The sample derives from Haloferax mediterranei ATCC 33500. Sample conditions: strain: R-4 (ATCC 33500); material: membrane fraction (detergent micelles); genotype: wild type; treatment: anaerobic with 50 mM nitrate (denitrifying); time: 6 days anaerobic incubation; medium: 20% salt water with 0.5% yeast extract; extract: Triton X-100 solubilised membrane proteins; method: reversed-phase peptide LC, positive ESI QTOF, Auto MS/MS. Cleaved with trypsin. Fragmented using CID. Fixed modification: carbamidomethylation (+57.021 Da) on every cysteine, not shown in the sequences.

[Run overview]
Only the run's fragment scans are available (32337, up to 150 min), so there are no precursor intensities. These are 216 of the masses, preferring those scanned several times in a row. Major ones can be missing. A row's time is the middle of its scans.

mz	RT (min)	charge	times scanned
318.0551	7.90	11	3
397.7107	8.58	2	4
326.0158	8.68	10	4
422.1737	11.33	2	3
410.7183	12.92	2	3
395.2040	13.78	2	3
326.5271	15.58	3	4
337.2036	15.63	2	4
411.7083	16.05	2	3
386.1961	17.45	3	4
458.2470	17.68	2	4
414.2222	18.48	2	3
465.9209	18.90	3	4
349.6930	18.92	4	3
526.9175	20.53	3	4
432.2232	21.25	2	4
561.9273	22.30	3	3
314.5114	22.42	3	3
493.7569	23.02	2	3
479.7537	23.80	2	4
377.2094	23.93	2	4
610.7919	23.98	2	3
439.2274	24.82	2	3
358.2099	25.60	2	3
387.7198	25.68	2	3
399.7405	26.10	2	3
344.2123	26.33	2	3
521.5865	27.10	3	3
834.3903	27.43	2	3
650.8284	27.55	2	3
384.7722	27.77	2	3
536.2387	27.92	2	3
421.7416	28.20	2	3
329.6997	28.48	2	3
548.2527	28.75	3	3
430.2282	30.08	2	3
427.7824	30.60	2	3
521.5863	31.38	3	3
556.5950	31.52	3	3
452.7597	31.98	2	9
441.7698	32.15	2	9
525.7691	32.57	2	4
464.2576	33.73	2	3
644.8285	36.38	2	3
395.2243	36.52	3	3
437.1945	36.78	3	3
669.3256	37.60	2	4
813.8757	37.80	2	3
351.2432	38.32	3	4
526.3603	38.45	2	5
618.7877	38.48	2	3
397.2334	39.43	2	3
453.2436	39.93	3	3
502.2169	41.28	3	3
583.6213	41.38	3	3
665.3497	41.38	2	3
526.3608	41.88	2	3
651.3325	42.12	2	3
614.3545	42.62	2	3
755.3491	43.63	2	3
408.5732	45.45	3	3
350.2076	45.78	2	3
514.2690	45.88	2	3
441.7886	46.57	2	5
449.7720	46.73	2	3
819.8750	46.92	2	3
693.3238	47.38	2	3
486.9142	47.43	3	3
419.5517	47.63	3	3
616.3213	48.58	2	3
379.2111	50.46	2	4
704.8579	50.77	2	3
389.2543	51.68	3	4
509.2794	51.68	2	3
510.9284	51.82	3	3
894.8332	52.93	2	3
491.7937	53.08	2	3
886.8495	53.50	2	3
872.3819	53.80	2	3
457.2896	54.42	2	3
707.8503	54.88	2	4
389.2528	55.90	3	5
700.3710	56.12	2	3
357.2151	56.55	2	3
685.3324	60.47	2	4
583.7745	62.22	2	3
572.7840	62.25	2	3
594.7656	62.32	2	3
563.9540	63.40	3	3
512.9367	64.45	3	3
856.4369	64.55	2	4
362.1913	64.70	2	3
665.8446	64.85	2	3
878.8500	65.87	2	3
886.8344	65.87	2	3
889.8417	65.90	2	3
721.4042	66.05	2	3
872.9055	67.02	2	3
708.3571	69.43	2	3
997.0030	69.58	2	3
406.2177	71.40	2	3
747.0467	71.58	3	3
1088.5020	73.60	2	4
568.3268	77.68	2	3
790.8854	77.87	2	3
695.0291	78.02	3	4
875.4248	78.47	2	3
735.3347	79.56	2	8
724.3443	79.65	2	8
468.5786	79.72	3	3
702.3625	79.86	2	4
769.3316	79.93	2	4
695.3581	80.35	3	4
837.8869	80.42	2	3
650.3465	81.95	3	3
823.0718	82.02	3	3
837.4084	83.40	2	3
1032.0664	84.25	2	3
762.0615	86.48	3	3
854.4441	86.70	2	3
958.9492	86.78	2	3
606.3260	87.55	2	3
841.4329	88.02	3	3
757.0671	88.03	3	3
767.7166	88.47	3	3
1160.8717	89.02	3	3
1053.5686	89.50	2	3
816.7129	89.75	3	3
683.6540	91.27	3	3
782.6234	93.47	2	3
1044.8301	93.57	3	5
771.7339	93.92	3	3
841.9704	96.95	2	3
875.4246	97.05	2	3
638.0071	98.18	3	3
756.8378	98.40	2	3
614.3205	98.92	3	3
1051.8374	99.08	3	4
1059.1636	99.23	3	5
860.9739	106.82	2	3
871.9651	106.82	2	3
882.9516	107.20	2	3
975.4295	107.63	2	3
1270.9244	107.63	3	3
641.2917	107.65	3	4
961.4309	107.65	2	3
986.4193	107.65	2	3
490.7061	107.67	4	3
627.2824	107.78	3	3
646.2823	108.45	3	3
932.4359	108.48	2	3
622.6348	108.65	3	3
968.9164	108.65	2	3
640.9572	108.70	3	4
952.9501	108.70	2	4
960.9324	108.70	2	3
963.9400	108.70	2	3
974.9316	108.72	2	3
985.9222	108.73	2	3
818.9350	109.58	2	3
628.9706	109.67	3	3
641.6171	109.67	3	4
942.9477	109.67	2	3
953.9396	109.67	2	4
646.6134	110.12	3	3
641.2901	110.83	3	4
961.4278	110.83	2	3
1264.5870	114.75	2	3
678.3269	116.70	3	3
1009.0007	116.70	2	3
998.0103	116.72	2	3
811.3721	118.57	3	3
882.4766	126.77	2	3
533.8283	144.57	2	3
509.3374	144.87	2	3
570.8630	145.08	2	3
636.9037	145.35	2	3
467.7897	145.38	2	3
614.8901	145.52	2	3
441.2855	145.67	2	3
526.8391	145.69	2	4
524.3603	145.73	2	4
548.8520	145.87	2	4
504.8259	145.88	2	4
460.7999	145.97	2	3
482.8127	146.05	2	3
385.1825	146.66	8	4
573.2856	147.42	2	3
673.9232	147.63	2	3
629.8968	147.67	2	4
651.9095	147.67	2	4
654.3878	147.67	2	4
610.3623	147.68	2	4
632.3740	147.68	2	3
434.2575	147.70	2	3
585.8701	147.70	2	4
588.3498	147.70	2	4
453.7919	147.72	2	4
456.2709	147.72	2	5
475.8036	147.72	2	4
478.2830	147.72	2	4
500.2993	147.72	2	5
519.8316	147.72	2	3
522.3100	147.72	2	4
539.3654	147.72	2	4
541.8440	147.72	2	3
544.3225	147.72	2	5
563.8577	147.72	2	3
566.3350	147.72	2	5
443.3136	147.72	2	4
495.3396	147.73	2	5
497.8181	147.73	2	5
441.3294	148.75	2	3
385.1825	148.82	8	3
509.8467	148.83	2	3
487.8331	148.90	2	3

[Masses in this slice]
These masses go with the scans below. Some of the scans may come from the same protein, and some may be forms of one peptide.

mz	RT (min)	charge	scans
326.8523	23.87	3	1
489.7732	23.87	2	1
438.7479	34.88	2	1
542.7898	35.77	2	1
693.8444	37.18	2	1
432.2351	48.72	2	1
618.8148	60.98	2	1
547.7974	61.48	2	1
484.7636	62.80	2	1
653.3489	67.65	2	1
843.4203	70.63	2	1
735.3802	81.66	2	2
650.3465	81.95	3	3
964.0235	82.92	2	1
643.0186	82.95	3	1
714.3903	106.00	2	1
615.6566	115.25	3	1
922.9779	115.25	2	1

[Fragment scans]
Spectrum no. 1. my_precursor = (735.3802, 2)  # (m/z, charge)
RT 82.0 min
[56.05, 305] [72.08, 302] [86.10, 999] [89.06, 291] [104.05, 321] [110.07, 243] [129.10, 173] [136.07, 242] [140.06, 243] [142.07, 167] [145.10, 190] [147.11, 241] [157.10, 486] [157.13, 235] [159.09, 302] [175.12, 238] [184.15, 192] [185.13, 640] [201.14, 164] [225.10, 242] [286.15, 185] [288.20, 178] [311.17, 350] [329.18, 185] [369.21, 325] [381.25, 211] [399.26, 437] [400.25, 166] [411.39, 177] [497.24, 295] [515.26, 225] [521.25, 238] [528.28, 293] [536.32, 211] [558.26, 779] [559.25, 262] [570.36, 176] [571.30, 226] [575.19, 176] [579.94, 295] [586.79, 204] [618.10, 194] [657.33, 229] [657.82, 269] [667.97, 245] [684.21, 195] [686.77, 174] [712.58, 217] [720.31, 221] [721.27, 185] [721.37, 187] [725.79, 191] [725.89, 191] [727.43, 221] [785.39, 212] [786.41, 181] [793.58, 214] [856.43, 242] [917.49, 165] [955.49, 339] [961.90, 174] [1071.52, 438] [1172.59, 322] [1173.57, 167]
Labelled peaks: imm(V) at 72.08, imm(L/I) at 86.10, imm(H) at 110.07, a1 at 129.10, b1 at 157.10, imm(W) at 159.09, y1 at 175.12, b3-H2O at 311.17, b3 at 329.18, b4-H2O at 497.24, b4 at 515.26, y10^2 at 571.30, y12^2 at 657.33, y7 at 785.39, b7 at 786.41, y8 at 856.43, y9 at 955.49
Interpretation: (carb)-LATWVATGDLSHR (85%) / other (15%)

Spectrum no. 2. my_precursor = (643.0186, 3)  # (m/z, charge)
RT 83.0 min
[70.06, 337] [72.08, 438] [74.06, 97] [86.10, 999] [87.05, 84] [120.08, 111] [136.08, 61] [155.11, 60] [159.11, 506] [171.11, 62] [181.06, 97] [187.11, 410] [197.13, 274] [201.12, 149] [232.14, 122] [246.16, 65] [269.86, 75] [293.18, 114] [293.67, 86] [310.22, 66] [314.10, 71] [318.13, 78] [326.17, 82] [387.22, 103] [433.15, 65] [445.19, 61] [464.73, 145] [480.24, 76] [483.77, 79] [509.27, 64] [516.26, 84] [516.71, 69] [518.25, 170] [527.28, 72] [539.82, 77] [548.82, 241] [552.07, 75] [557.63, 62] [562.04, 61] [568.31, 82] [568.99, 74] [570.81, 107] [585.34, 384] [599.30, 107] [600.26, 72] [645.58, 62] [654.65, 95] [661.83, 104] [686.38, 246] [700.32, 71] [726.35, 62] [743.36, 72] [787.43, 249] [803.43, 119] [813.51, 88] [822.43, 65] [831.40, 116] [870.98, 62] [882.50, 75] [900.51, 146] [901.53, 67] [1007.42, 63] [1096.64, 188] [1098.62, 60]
Labelled peaks: imm(P) at 70.06, imm(V) at 72.08, imm(T) at 74.06, imm(L/I) at 86.10, a2 at 159.11, b2 at 187.11, internal PV at 197.13, internal VT at 201.12, y2 at 246.16, y5^2 at 293.18, internal DIP at 326.17, b4 at 387.22, internal TESD at 433.15, internal ESDI at 445.19, b5 at 516.26, y10-H2O^2 at 539.82, y10^2 at 548.82, y5-NH3 at 568.31, y5 at 585.34, y6 at 686.38, b7-H2O at 700.32, y7 at 787.43, b8 at 831.40, y16^2 at 870.98, y8-H2O at 882.50, y8 at 900.51, y10 at 1096.64
Interpretation: SVVTESDIPVLTTPIEAR (99%)

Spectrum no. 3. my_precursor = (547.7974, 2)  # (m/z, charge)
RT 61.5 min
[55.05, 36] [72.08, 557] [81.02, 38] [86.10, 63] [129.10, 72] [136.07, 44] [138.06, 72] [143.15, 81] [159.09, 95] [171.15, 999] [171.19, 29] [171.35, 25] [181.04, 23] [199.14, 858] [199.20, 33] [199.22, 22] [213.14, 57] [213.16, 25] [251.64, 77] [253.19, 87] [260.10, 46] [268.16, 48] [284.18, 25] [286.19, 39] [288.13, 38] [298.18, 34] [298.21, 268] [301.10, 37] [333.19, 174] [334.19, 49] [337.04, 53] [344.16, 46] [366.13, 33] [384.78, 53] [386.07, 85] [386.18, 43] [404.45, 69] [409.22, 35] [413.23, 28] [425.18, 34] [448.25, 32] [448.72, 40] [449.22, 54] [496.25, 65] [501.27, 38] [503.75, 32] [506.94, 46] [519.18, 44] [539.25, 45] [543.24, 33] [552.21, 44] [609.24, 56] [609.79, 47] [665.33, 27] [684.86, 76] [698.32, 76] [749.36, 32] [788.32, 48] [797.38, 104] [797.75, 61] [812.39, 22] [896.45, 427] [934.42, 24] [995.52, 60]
Labelled peaks: imm(V) at 72.08, y1-H2O at 129.10, imm(Y) at 136.07, a2 at 171.15, b2 at 199.14, b3 at 298.21, y2 at 333.19, internal SDY at 366.13, y7^2 at 448.72, y3 at 496.25, internal SDYW at 552.21, y5 at 698.32, y6 at 797.38, y7 at 896.45, y8 at 995.52
Interpretation: VVVVSDYWK (99%)

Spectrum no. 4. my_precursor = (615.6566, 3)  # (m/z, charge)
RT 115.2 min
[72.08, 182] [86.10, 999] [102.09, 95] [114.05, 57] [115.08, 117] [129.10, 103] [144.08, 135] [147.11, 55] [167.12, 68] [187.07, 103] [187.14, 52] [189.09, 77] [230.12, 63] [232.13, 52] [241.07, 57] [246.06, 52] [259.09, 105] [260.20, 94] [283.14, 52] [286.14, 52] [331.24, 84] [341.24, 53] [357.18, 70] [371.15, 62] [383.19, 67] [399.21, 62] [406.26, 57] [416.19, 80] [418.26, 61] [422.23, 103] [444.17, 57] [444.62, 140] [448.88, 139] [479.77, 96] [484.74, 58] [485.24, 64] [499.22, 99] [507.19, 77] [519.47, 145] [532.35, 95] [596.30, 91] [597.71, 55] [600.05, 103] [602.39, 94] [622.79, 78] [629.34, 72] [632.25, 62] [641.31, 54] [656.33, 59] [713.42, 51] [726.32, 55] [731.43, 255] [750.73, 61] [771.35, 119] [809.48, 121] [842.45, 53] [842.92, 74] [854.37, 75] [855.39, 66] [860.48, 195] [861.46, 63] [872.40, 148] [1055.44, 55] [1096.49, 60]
Labelled peaks: imm(V) at 72.08, imm(L/I) at 86.10, a2 at 115.08, y1 at 147.11, internal DA at 187.07, y2 at 260.20, internal AVD at 286.14, y3 at 331.24, b4 at 357.18, y4 at 418.26, y8-NH3^2 at 422.23, y6 at 602.39, b7 at 656.33, y7-H2O at 713.42, y7 at 731.43, b8 at 771.35, y8-H2O at 842.45, y16-H2O^2 at 842.92, y8 at 860.48, b9 at 872.40
Interpretation: AAVDADIDTIEEALSALK (99%)

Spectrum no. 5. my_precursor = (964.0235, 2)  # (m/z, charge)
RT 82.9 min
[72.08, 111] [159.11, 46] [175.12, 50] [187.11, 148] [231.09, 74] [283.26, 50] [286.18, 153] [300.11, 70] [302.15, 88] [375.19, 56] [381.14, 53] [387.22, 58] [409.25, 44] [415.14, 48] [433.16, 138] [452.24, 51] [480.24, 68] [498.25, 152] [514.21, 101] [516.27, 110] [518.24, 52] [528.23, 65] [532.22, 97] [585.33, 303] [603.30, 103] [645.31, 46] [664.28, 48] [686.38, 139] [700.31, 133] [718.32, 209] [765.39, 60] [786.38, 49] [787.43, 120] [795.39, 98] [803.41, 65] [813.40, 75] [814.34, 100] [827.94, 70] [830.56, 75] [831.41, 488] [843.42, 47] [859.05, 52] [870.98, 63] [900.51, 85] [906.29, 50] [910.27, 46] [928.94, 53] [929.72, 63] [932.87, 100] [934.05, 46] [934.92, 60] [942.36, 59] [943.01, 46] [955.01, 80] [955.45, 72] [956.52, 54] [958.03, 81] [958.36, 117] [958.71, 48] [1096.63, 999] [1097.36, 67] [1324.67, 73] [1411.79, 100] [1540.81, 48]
The same neutral mass as scan 2, at another charge and at about the same time. Recurring here: that scan's b5, b8, y5, y6, y7, y8, y10 and y16^2.
Labelled peaks: imm(V) at 72.08, a2 at 159.11, y1 at 175.12, b2 at 187.11, b3 at 286.18, b4 at 387.22, internal TESD at 433.16, b5-H2O at 498.25, b5 at 516.27, y5 at 585.33, b6 at 603.30, y6 at 686.38, b7-H2O at 700.31, b7 at 718.32, y7 at 787.43, a8 at 803.41, b8-H2O at 813.40, b8 at 831.41, y16^2 at 870.98, y8 at 900.51, precursor-H2O^2 at 955.01, y10 at 1096.63, b13-H2O at 1324.67, y13 at 1411.79, y14 at 1540.81
Interpretation: SVVTESDIPVLTTPIEAR (99%)

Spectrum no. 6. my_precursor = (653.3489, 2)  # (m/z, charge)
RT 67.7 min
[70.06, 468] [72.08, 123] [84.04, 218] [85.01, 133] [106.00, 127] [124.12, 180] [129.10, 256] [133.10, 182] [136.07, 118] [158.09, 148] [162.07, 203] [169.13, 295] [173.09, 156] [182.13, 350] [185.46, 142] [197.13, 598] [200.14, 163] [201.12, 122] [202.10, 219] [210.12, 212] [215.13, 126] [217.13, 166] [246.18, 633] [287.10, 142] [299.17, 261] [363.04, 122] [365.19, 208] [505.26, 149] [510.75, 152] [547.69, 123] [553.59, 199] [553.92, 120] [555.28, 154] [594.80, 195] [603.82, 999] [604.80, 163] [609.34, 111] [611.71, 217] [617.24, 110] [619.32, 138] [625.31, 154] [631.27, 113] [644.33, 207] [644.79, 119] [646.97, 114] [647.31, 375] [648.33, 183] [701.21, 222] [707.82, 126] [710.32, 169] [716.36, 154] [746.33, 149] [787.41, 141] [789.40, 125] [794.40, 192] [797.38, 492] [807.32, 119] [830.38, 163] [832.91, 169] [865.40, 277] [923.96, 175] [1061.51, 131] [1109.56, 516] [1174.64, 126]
Labelled peaks: imm(P) at 70.06, imm(V) at 72.08, imm(Q-NH3) at 84.04, y1-H2O at 129.10, a2 at 169.13, b2 at 197.13, y2 at 246.18, y10^2 at 555.28, y11-H2O^2 at 594.80, y11^2 at 603.82, precursor-H2O^2 at 644.33, y7 at 794.40, y10 at 1109.56
Interpretation: VPPFATQFGDVK (90%)

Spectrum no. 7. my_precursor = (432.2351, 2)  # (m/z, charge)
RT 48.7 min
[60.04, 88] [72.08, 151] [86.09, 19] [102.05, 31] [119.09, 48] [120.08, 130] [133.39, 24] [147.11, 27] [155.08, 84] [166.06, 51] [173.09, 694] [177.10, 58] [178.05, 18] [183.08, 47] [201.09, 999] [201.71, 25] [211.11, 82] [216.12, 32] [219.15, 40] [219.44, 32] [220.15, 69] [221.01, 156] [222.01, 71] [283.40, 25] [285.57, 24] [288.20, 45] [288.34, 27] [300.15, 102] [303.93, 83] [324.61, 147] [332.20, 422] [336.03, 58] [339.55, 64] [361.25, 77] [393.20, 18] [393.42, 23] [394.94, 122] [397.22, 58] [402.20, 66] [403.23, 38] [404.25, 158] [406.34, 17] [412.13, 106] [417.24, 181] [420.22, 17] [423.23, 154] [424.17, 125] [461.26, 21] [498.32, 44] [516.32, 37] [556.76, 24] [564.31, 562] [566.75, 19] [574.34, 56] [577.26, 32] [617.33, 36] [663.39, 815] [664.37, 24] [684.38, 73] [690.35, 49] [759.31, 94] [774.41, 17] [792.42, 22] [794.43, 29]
Labelled peaks: imm(V) at 72.08, imm(L/I) at 86.09, imm(E) at 102.05, imm(F) at 120.08, a2 at 173.09, b2-H2O at 183.08, b2 at 201.09, y2 at 288.20, b3 at 300.15, y5^2 at 332.20, y3 at 417.24, precursor-H2O^2 at 423.23, y4 at 564.31, y5 at 663.39, y6-H2O at 774.41, y6 at 792.42
Interpretation: AEVFEIR (99%)

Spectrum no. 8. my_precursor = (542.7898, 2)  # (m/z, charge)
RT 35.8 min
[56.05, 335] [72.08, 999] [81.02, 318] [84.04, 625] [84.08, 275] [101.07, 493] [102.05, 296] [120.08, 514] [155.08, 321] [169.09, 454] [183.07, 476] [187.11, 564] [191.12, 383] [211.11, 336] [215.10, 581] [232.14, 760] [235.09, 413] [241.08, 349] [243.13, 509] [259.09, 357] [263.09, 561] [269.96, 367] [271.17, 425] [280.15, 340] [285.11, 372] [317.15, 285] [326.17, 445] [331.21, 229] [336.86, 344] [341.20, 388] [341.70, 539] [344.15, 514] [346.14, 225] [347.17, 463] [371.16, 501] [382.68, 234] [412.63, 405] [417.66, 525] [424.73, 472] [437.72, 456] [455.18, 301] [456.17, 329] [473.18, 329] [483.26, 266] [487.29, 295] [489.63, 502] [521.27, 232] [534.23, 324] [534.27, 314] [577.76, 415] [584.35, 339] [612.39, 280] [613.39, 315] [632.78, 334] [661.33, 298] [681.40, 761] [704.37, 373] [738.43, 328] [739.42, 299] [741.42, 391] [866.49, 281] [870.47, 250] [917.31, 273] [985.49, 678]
Labelled peaks: imm(V) at 72.08, imm(E-H2O) at 84.04, imm(E) at 102.05, a2 at 187.11, b2 at 215.10, y2 at 232.14, y5^2 at 271.17, y3 at 331.21, b3 at 344.15, b4-H2O at 455.18, b4 at 473.18, precursor-NH3^2 at 534.27, y6 at 612.39, y7 at 741.42, y8 at 870.47, y9 at 985.49
Interpretation: VDEEAPIVGR (90%)

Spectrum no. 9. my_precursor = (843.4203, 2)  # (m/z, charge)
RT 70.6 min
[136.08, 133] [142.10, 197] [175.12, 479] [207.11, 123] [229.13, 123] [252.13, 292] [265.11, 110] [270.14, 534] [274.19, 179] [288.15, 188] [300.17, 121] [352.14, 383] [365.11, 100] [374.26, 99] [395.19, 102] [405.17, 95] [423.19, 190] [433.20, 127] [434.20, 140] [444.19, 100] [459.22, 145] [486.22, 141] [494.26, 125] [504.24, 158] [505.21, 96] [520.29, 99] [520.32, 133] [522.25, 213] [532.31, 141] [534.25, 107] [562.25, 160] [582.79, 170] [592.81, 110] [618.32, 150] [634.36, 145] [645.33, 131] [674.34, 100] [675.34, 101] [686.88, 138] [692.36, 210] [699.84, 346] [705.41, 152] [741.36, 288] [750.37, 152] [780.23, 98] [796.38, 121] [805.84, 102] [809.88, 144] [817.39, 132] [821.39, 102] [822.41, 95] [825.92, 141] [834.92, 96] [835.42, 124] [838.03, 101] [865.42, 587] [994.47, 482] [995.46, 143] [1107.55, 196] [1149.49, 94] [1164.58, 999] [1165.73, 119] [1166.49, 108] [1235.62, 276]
Labelled peaks: imm(Y) at 136.08, y1 at 175.12, internal TY at 265.11, b3-H2O at 270.14, y2 at 274.19, b3 at 288.15, internal STYA at 423.19, b4-H2O at 433.20, a5 at 494.26, b5-H2O at 504.24, y4 at 520.32, b5 at 522.25, y10^2 at 582.79, y11^2 at 618.32, y5 at 634.36, b7-H2O at 674.34, b7 at 692.36, y12^2 at 699.84, y6 at 705.41, y13-H2O^2 at 741.36, y13^2 at 750.37, b8 at 821.39, precursor-NH3^2 at 834.92, precursor-NH3^2 iso1 at 835.42, y7 at 865.42, y8 at 994.47, y9 at 1107.55, b11-NH3 at 1149.49, y10 at 1164.58, b11 at 1166.49, y11 at 1235.62
Interpretation: VSTYAGLECANFVVR (99%)

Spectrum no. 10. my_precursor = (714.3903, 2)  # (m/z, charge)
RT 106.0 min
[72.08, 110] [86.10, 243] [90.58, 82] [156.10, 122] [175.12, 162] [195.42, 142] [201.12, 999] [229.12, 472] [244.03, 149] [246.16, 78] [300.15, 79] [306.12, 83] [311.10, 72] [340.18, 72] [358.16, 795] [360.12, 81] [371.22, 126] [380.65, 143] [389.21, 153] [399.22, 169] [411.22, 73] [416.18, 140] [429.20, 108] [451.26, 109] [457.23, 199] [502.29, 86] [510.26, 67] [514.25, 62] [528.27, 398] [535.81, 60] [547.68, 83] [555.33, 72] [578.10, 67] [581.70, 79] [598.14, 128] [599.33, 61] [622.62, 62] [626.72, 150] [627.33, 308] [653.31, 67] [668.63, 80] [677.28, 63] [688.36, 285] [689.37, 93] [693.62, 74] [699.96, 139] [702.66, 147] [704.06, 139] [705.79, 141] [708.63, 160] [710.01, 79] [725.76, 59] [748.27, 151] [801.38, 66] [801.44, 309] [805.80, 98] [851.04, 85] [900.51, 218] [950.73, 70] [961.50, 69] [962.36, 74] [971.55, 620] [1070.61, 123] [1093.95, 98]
Labelled peaks: imm(V) at 72.08, imm(L/I) at 86.10, y1 at 175.12, a2 at 201.12, b2 at 229.12, internal EVA at 300.15, b3 at 358.16, y3 at 389.21, internal EVAV at 399.22, b4 at 457.23, y4 at 502.29, b5-H2O at 510.26, b5 at 528.27, y10^2 at 535.81, y5-H2O at 555.33, a6 at 599.33, b6 at 627.33, y6 at 688.36, y7 at 801.44, y8 at 900.51, y9 at 971.55, y10 at 1070.61
Interpretation: DIEVAVLDALVDR (99%)

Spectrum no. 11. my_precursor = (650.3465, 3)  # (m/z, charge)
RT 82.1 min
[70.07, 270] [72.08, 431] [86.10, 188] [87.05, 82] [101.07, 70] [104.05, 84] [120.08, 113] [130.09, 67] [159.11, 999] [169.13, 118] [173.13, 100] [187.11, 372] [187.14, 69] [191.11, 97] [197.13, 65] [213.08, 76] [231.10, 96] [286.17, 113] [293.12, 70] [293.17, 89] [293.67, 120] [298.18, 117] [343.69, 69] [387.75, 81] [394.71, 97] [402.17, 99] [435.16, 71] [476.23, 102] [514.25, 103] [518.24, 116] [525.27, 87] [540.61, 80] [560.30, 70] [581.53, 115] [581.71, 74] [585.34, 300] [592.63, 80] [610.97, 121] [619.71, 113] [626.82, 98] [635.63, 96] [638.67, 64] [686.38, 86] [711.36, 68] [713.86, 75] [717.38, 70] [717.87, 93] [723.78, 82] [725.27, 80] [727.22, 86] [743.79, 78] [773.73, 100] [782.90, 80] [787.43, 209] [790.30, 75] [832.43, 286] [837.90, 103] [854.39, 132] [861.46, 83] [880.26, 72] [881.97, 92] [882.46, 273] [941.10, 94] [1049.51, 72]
Labelled peaks: imm(P) at 70.07, imm(V) at 72.08, imm(L/I) at 86.10, a2 at 159.11, internal PV-CO at 169.13, b2 at 187.11, internal PV at 197.13, internal TE at 231.10, b3 at 286.17, y5^2 at 293.17, y6^2 at 343.69, y5 at 585.34, y6 at 686.38, y13^2 at 717.38, y7 at 787.43, y15^2 at 832.43, y16^2 at 881.97, b10 at 1049.51
Interpretation: SVVTESDIPVLTTPIEAR with a sodium ion in place of a proton (+21.982 Da) (unlocalised) (40%) / other (60%)

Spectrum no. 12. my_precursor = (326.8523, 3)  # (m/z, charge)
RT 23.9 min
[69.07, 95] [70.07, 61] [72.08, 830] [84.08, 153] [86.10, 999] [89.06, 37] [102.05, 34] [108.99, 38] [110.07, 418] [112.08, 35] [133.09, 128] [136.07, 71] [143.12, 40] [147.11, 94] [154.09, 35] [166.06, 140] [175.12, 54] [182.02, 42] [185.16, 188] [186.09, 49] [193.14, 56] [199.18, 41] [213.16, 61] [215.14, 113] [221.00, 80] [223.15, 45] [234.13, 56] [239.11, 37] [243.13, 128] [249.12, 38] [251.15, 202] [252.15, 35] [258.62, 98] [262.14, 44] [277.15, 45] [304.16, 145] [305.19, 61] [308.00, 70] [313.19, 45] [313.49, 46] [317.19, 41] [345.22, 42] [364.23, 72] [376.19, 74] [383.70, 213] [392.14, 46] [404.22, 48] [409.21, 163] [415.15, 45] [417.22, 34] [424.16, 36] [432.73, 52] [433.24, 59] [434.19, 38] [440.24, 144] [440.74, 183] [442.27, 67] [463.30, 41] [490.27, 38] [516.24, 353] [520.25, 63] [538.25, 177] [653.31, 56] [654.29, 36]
Labelled peaks: imm(P) at 70.07, imm(V) at 72.08, imm(L/I) at 86.10, imm(E) at 102.05, imm(H) at 110.07, imm(R-NH3) at 112.08, y1 at 175.12, a2 at 185.16, b2 at 213.16, b4-H2O^2 at 223.15, internal IH at 251.15, y4^2 at 258.62, y2 at 304.16, internal LIH at 364.23, y6^2 at 383.70, y7^2 at 440.24, y4 at 516.24
Interpretation: VLIHPDER (99%)

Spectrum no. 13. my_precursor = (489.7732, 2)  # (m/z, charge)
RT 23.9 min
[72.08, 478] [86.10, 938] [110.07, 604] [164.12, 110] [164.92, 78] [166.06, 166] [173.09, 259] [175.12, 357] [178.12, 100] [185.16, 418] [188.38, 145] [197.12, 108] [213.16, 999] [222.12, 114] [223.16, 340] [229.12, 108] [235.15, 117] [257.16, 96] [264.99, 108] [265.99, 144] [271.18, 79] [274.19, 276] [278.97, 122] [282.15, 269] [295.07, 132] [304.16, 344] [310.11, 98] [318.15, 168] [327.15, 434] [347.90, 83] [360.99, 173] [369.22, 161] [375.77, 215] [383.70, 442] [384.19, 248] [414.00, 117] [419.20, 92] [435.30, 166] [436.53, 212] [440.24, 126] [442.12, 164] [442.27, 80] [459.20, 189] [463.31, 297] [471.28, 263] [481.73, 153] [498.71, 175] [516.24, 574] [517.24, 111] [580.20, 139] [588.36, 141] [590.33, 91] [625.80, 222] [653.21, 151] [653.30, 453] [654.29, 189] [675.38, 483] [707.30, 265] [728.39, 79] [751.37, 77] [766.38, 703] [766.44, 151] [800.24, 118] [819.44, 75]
The same neutral mass as scan 12, at another charge and at about the same time. The peaks in common include scan 12's b2, y1, y2, y4, y6^2 and y7^2.
Labelled peaks: imm(V) at 72.08, imm(L/I) at 86.10, imm(H) at 110.07, y1 at 175.12, a2 at 185.16, b2 at 213.16, y2 at 304.16, y5-H2O^2 at 318.15, y5^2 at 327.15, y6^2 at 383.70, y3 at 419.20, a4 at 435.30, y7^2 at 440.24, b4 at 463.31, y4 at 516.24, y5 at 653.30, b6 at 675.38, y6 at 766.38
Interpretation: VLIHPDER (99%)

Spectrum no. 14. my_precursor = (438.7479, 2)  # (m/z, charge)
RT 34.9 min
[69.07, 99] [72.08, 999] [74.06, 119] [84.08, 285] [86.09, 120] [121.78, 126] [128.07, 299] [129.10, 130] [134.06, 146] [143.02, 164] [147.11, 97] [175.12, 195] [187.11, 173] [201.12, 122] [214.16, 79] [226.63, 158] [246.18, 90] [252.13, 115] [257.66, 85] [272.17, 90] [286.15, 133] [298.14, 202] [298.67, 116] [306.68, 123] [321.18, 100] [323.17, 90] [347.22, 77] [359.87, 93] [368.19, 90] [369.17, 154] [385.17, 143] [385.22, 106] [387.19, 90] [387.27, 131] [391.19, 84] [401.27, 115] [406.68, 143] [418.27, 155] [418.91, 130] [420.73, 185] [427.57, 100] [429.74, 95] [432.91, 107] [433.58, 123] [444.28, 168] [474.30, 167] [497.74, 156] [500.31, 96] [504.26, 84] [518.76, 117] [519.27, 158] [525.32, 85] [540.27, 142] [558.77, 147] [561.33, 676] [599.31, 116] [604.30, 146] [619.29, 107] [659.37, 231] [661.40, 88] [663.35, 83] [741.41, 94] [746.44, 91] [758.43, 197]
Labelled peaks: imm(V) at 72.08, imm(L/I) at 86.09, y1 at 175.12, b3-H2O at 298.14, b4-H2O at 385.17, y3 at 387.27, precursor-H2O^2 at 429.74, y4 at 474.30, y5 at 561.33
Interpretation: ESVSSVLR (90%)

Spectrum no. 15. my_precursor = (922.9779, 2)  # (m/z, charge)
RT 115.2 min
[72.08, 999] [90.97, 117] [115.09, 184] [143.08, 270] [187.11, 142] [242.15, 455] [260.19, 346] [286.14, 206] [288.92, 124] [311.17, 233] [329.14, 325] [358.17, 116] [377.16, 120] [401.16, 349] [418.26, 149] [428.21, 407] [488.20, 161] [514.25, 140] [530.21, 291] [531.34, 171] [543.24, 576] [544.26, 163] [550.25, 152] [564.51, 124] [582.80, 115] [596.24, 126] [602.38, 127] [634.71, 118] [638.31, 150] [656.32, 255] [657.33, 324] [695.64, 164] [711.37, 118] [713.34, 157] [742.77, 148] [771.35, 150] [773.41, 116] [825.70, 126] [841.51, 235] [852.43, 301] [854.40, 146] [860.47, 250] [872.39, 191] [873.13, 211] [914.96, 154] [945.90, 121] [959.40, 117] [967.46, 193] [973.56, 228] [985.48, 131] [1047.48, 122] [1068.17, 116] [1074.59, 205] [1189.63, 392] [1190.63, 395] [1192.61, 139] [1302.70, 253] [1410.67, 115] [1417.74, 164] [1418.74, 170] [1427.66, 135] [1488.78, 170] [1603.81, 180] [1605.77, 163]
Same neutral mass as scan 4, in a different charge state and at about the same time. Recurring here: that scan's b7, b8, b9, y4, y6 and y8.
Labelled peaks: imm(V) at 72.08, a2 at 115.09, b2 at 143.08, b3 at 242.15, internal AVD at 286.14, internal VDAD at 401.16, y4 at 418.26, b5 at 428.21, y5 at 531.34, b6 at 543.24, y6 at 602.38, b7-H2O at 638.31, b7 at 656.32, b8 at 771.35, b9-H2O at 854.40, y8 at 860.47, b9 at 872.39, b10-H2O at 967.46, y9 at 973.56, b10 at 985.48, y10 at 1074.59, y11 at 1189.63, y11 iso1 at 1190.63, y12 at 1302.70, y13 at 1417.74, y13 iso1 at 1418.74, b14 at 1427.66, y14 at 1488.78, y15 at 1603.81
Interpretation: AAVDADIDTIEEALSALK (99%)

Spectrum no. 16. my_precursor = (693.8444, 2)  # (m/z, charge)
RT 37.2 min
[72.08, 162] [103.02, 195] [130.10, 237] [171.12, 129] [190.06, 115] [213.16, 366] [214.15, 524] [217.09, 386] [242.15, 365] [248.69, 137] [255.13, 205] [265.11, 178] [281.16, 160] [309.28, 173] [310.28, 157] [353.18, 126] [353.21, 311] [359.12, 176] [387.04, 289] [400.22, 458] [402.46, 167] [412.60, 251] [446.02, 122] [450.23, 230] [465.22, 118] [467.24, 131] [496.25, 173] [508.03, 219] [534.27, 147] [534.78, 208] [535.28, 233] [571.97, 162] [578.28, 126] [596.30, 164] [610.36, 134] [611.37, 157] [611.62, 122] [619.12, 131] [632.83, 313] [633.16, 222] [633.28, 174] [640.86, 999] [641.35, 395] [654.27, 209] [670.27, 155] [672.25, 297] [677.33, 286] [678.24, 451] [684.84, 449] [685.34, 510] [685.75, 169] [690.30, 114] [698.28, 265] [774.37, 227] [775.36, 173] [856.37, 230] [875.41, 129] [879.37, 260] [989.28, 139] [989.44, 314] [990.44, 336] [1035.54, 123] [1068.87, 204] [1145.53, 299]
Labelled peaks: imm(V) at 72.08, a2 at 214.15, b2 at 242.15, b3-H2O at 281.16, b6-NH3 at 596.30, precursor-H2O^2 at 684.84, precursor-NH3^2 at 685.34, y6 at 774.37, b8-NH3 at 856.37, y7 at 875.41, y8 at 989.44, y8 iso1 at 990.44, y10 at 1145.53
Interpretation: QIGVNTMENPQR (90%)

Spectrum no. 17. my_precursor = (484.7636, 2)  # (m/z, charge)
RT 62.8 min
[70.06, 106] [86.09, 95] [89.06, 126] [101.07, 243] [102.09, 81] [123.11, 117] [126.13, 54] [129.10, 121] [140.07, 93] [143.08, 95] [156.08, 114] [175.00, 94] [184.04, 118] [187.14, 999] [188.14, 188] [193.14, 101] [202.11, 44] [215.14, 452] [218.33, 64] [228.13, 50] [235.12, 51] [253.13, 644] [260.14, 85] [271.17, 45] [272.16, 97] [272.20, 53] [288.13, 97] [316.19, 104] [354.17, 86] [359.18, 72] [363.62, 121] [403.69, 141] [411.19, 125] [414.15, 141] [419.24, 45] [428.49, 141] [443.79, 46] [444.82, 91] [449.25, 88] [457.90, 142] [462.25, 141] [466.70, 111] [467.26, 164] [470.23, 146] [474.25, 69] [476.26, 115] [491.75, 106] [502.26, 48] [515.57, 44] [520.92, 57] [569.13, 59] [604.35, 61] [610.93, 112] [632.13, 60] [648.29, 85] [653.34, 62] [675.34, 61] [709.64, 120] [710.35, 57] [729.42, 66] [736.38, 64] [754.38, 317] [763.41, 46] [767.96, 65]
Labelled peaks: imm(P) at 70.06, imm(L/I) at 86.09, y1 at 156.08, a2 at 187.14, b2 at 215.14, y2-H2O at 235.12, y2 at 253.13, internal TW-CO at 260.14, internal TW at 288.13, b3 at 316.19, y3 at 354.17, y4-H2O at 449.25, y4 at 467.26, precursor-NH3^2 at 476.26, b4 at 502.26, y5 at 653.34, y6-H2O at 736.38, y6 at 754.38
Interpretation: TITWLTPH (99%)

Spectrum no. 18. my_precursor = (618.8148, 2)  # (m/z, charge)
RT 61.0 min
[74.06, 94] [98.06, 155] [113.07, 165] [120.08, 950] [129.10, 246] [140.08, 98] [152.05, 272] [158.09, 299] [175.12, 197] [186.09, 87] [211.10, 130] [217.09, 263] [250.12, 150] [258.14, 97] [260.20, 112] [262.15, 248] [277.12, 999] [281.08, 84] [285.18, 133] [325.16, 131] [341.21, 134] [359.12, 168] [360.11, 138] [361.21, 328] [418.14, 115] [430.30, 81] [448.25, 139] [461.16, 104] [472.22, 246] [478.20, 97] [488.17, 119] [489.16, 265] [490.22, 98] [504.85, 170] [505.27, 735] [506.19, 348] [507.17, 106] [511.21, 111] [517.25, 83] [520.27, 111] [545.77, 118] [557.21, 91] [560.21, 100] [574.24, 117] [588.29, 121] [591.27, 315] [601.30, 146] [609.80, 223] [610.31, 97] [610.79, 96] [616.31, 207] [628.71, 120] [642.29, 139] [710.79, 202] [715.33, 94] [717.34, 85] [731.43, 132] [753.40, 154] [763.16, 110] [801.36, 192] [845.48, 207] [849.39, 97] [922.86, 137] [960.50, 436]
Labelled peaks: imm(F) at 120.08, y1-NH3 at 158.09, y1 at 175.12, internal LGS at 258.14, y2 at 262.15, b2 at 277.12, internal EDN at 359.12, y3 at 361.21, y4 at 448.25, b4-H2O at 488.17, b4-NH3 at 489.16, y5 at 505.27, b4 at 506.19, precursor-H2O^2 at 609.80, precursor-NH3^2 at 610.31, b6-NH3 at 715.33, y7 at 731.43, y8 at 845.48, y9 at 960.50
Interpretation: FEDNILGSVSR (99%)

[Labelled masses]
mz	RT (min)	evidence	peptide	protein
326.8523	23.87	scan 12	VLIHPDER	MarR family transcriptional regulator (I3R1J2)
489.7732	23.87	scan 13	VLIHPDER	MarR family transcriptional regulator (I3R1J2)
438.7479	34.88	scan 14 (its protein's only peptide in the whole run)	ESVSSVLR	MFS transporter (I3R909) (rests on one peptide)
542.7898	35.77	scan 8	VDEEAPIVGR	trkA
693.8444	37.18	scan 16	QIGVNTMENPQR	trkA
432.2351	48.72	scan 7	AEVFEIR	trkA
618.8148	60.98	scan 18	FEDNILGSVSR	uspA
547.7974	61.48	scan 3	VVVVSDYWK	Glycosyltransferase (A0A4P8P058)
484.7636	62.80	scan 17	TITWLTPH	Glycosyltransferase (A0A4P8P058)
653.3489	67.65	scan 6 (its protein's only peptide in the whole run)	VPPFATQFGDVK	panB (rests on one peptide)
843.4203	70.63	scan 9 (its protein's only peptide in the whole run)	VSTYAGLECANFVVR	Lipoprotein (I3R7M8) (rests on one peptide)
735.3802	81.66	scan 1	(carb)-LATWVATGDLSHR	Oxidoreductase (I3R6J5)
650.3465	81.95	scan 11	SVVTESDIPVLTTPIEAR + a sodium ion in place of a proton (+21.982 Da) (site open) (only a guess)	uspA, if the peptide is right
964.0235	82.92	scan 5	SVVTESDIPVLTTPIEAR	uspA
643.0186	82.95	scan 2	SVVTESDIPVLTTPIEAR	uspA
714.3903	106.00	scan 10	DIEVAVLDALVDR	MarR family transcriptional regulator (I3R1J2)
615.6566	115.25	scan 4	AAVDADIDTIEEALSALK	MarR family transcriptional regulator (I3R1J2)
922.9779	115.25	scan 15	AAVDADIDTIEEALSALK	MarR family transcriptional regulator (I3R1J2)

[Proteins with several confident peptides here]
- Scans 2, 5 and 18: 2 peptides of Universal stress protein (uspA, I3R6W5). These scans cover residues 114-142 of its 142 residues. Scan 11 may belong here too.
- Scans 3 and 17: 2 peptides of Glycosyltransferase (E6P09_00945, A0A4P8P058). These scans cover residues 9-16 and 130-138 of its 332 residues.
- Scans 4, 10, 12, 13 and 15: 3 peptides of MarR family transcriptional regulator (HFX_0366, I3R1J2). These scans cover residues 12-24, 36-53 and 67-74 of its 99 residues.
- Scans 7, 8 and 16: 3 peptides of Potassium transporter Trk (trkA, I3R3G1). These scans cover residues 109-120 and 145-161 of its 226 residues.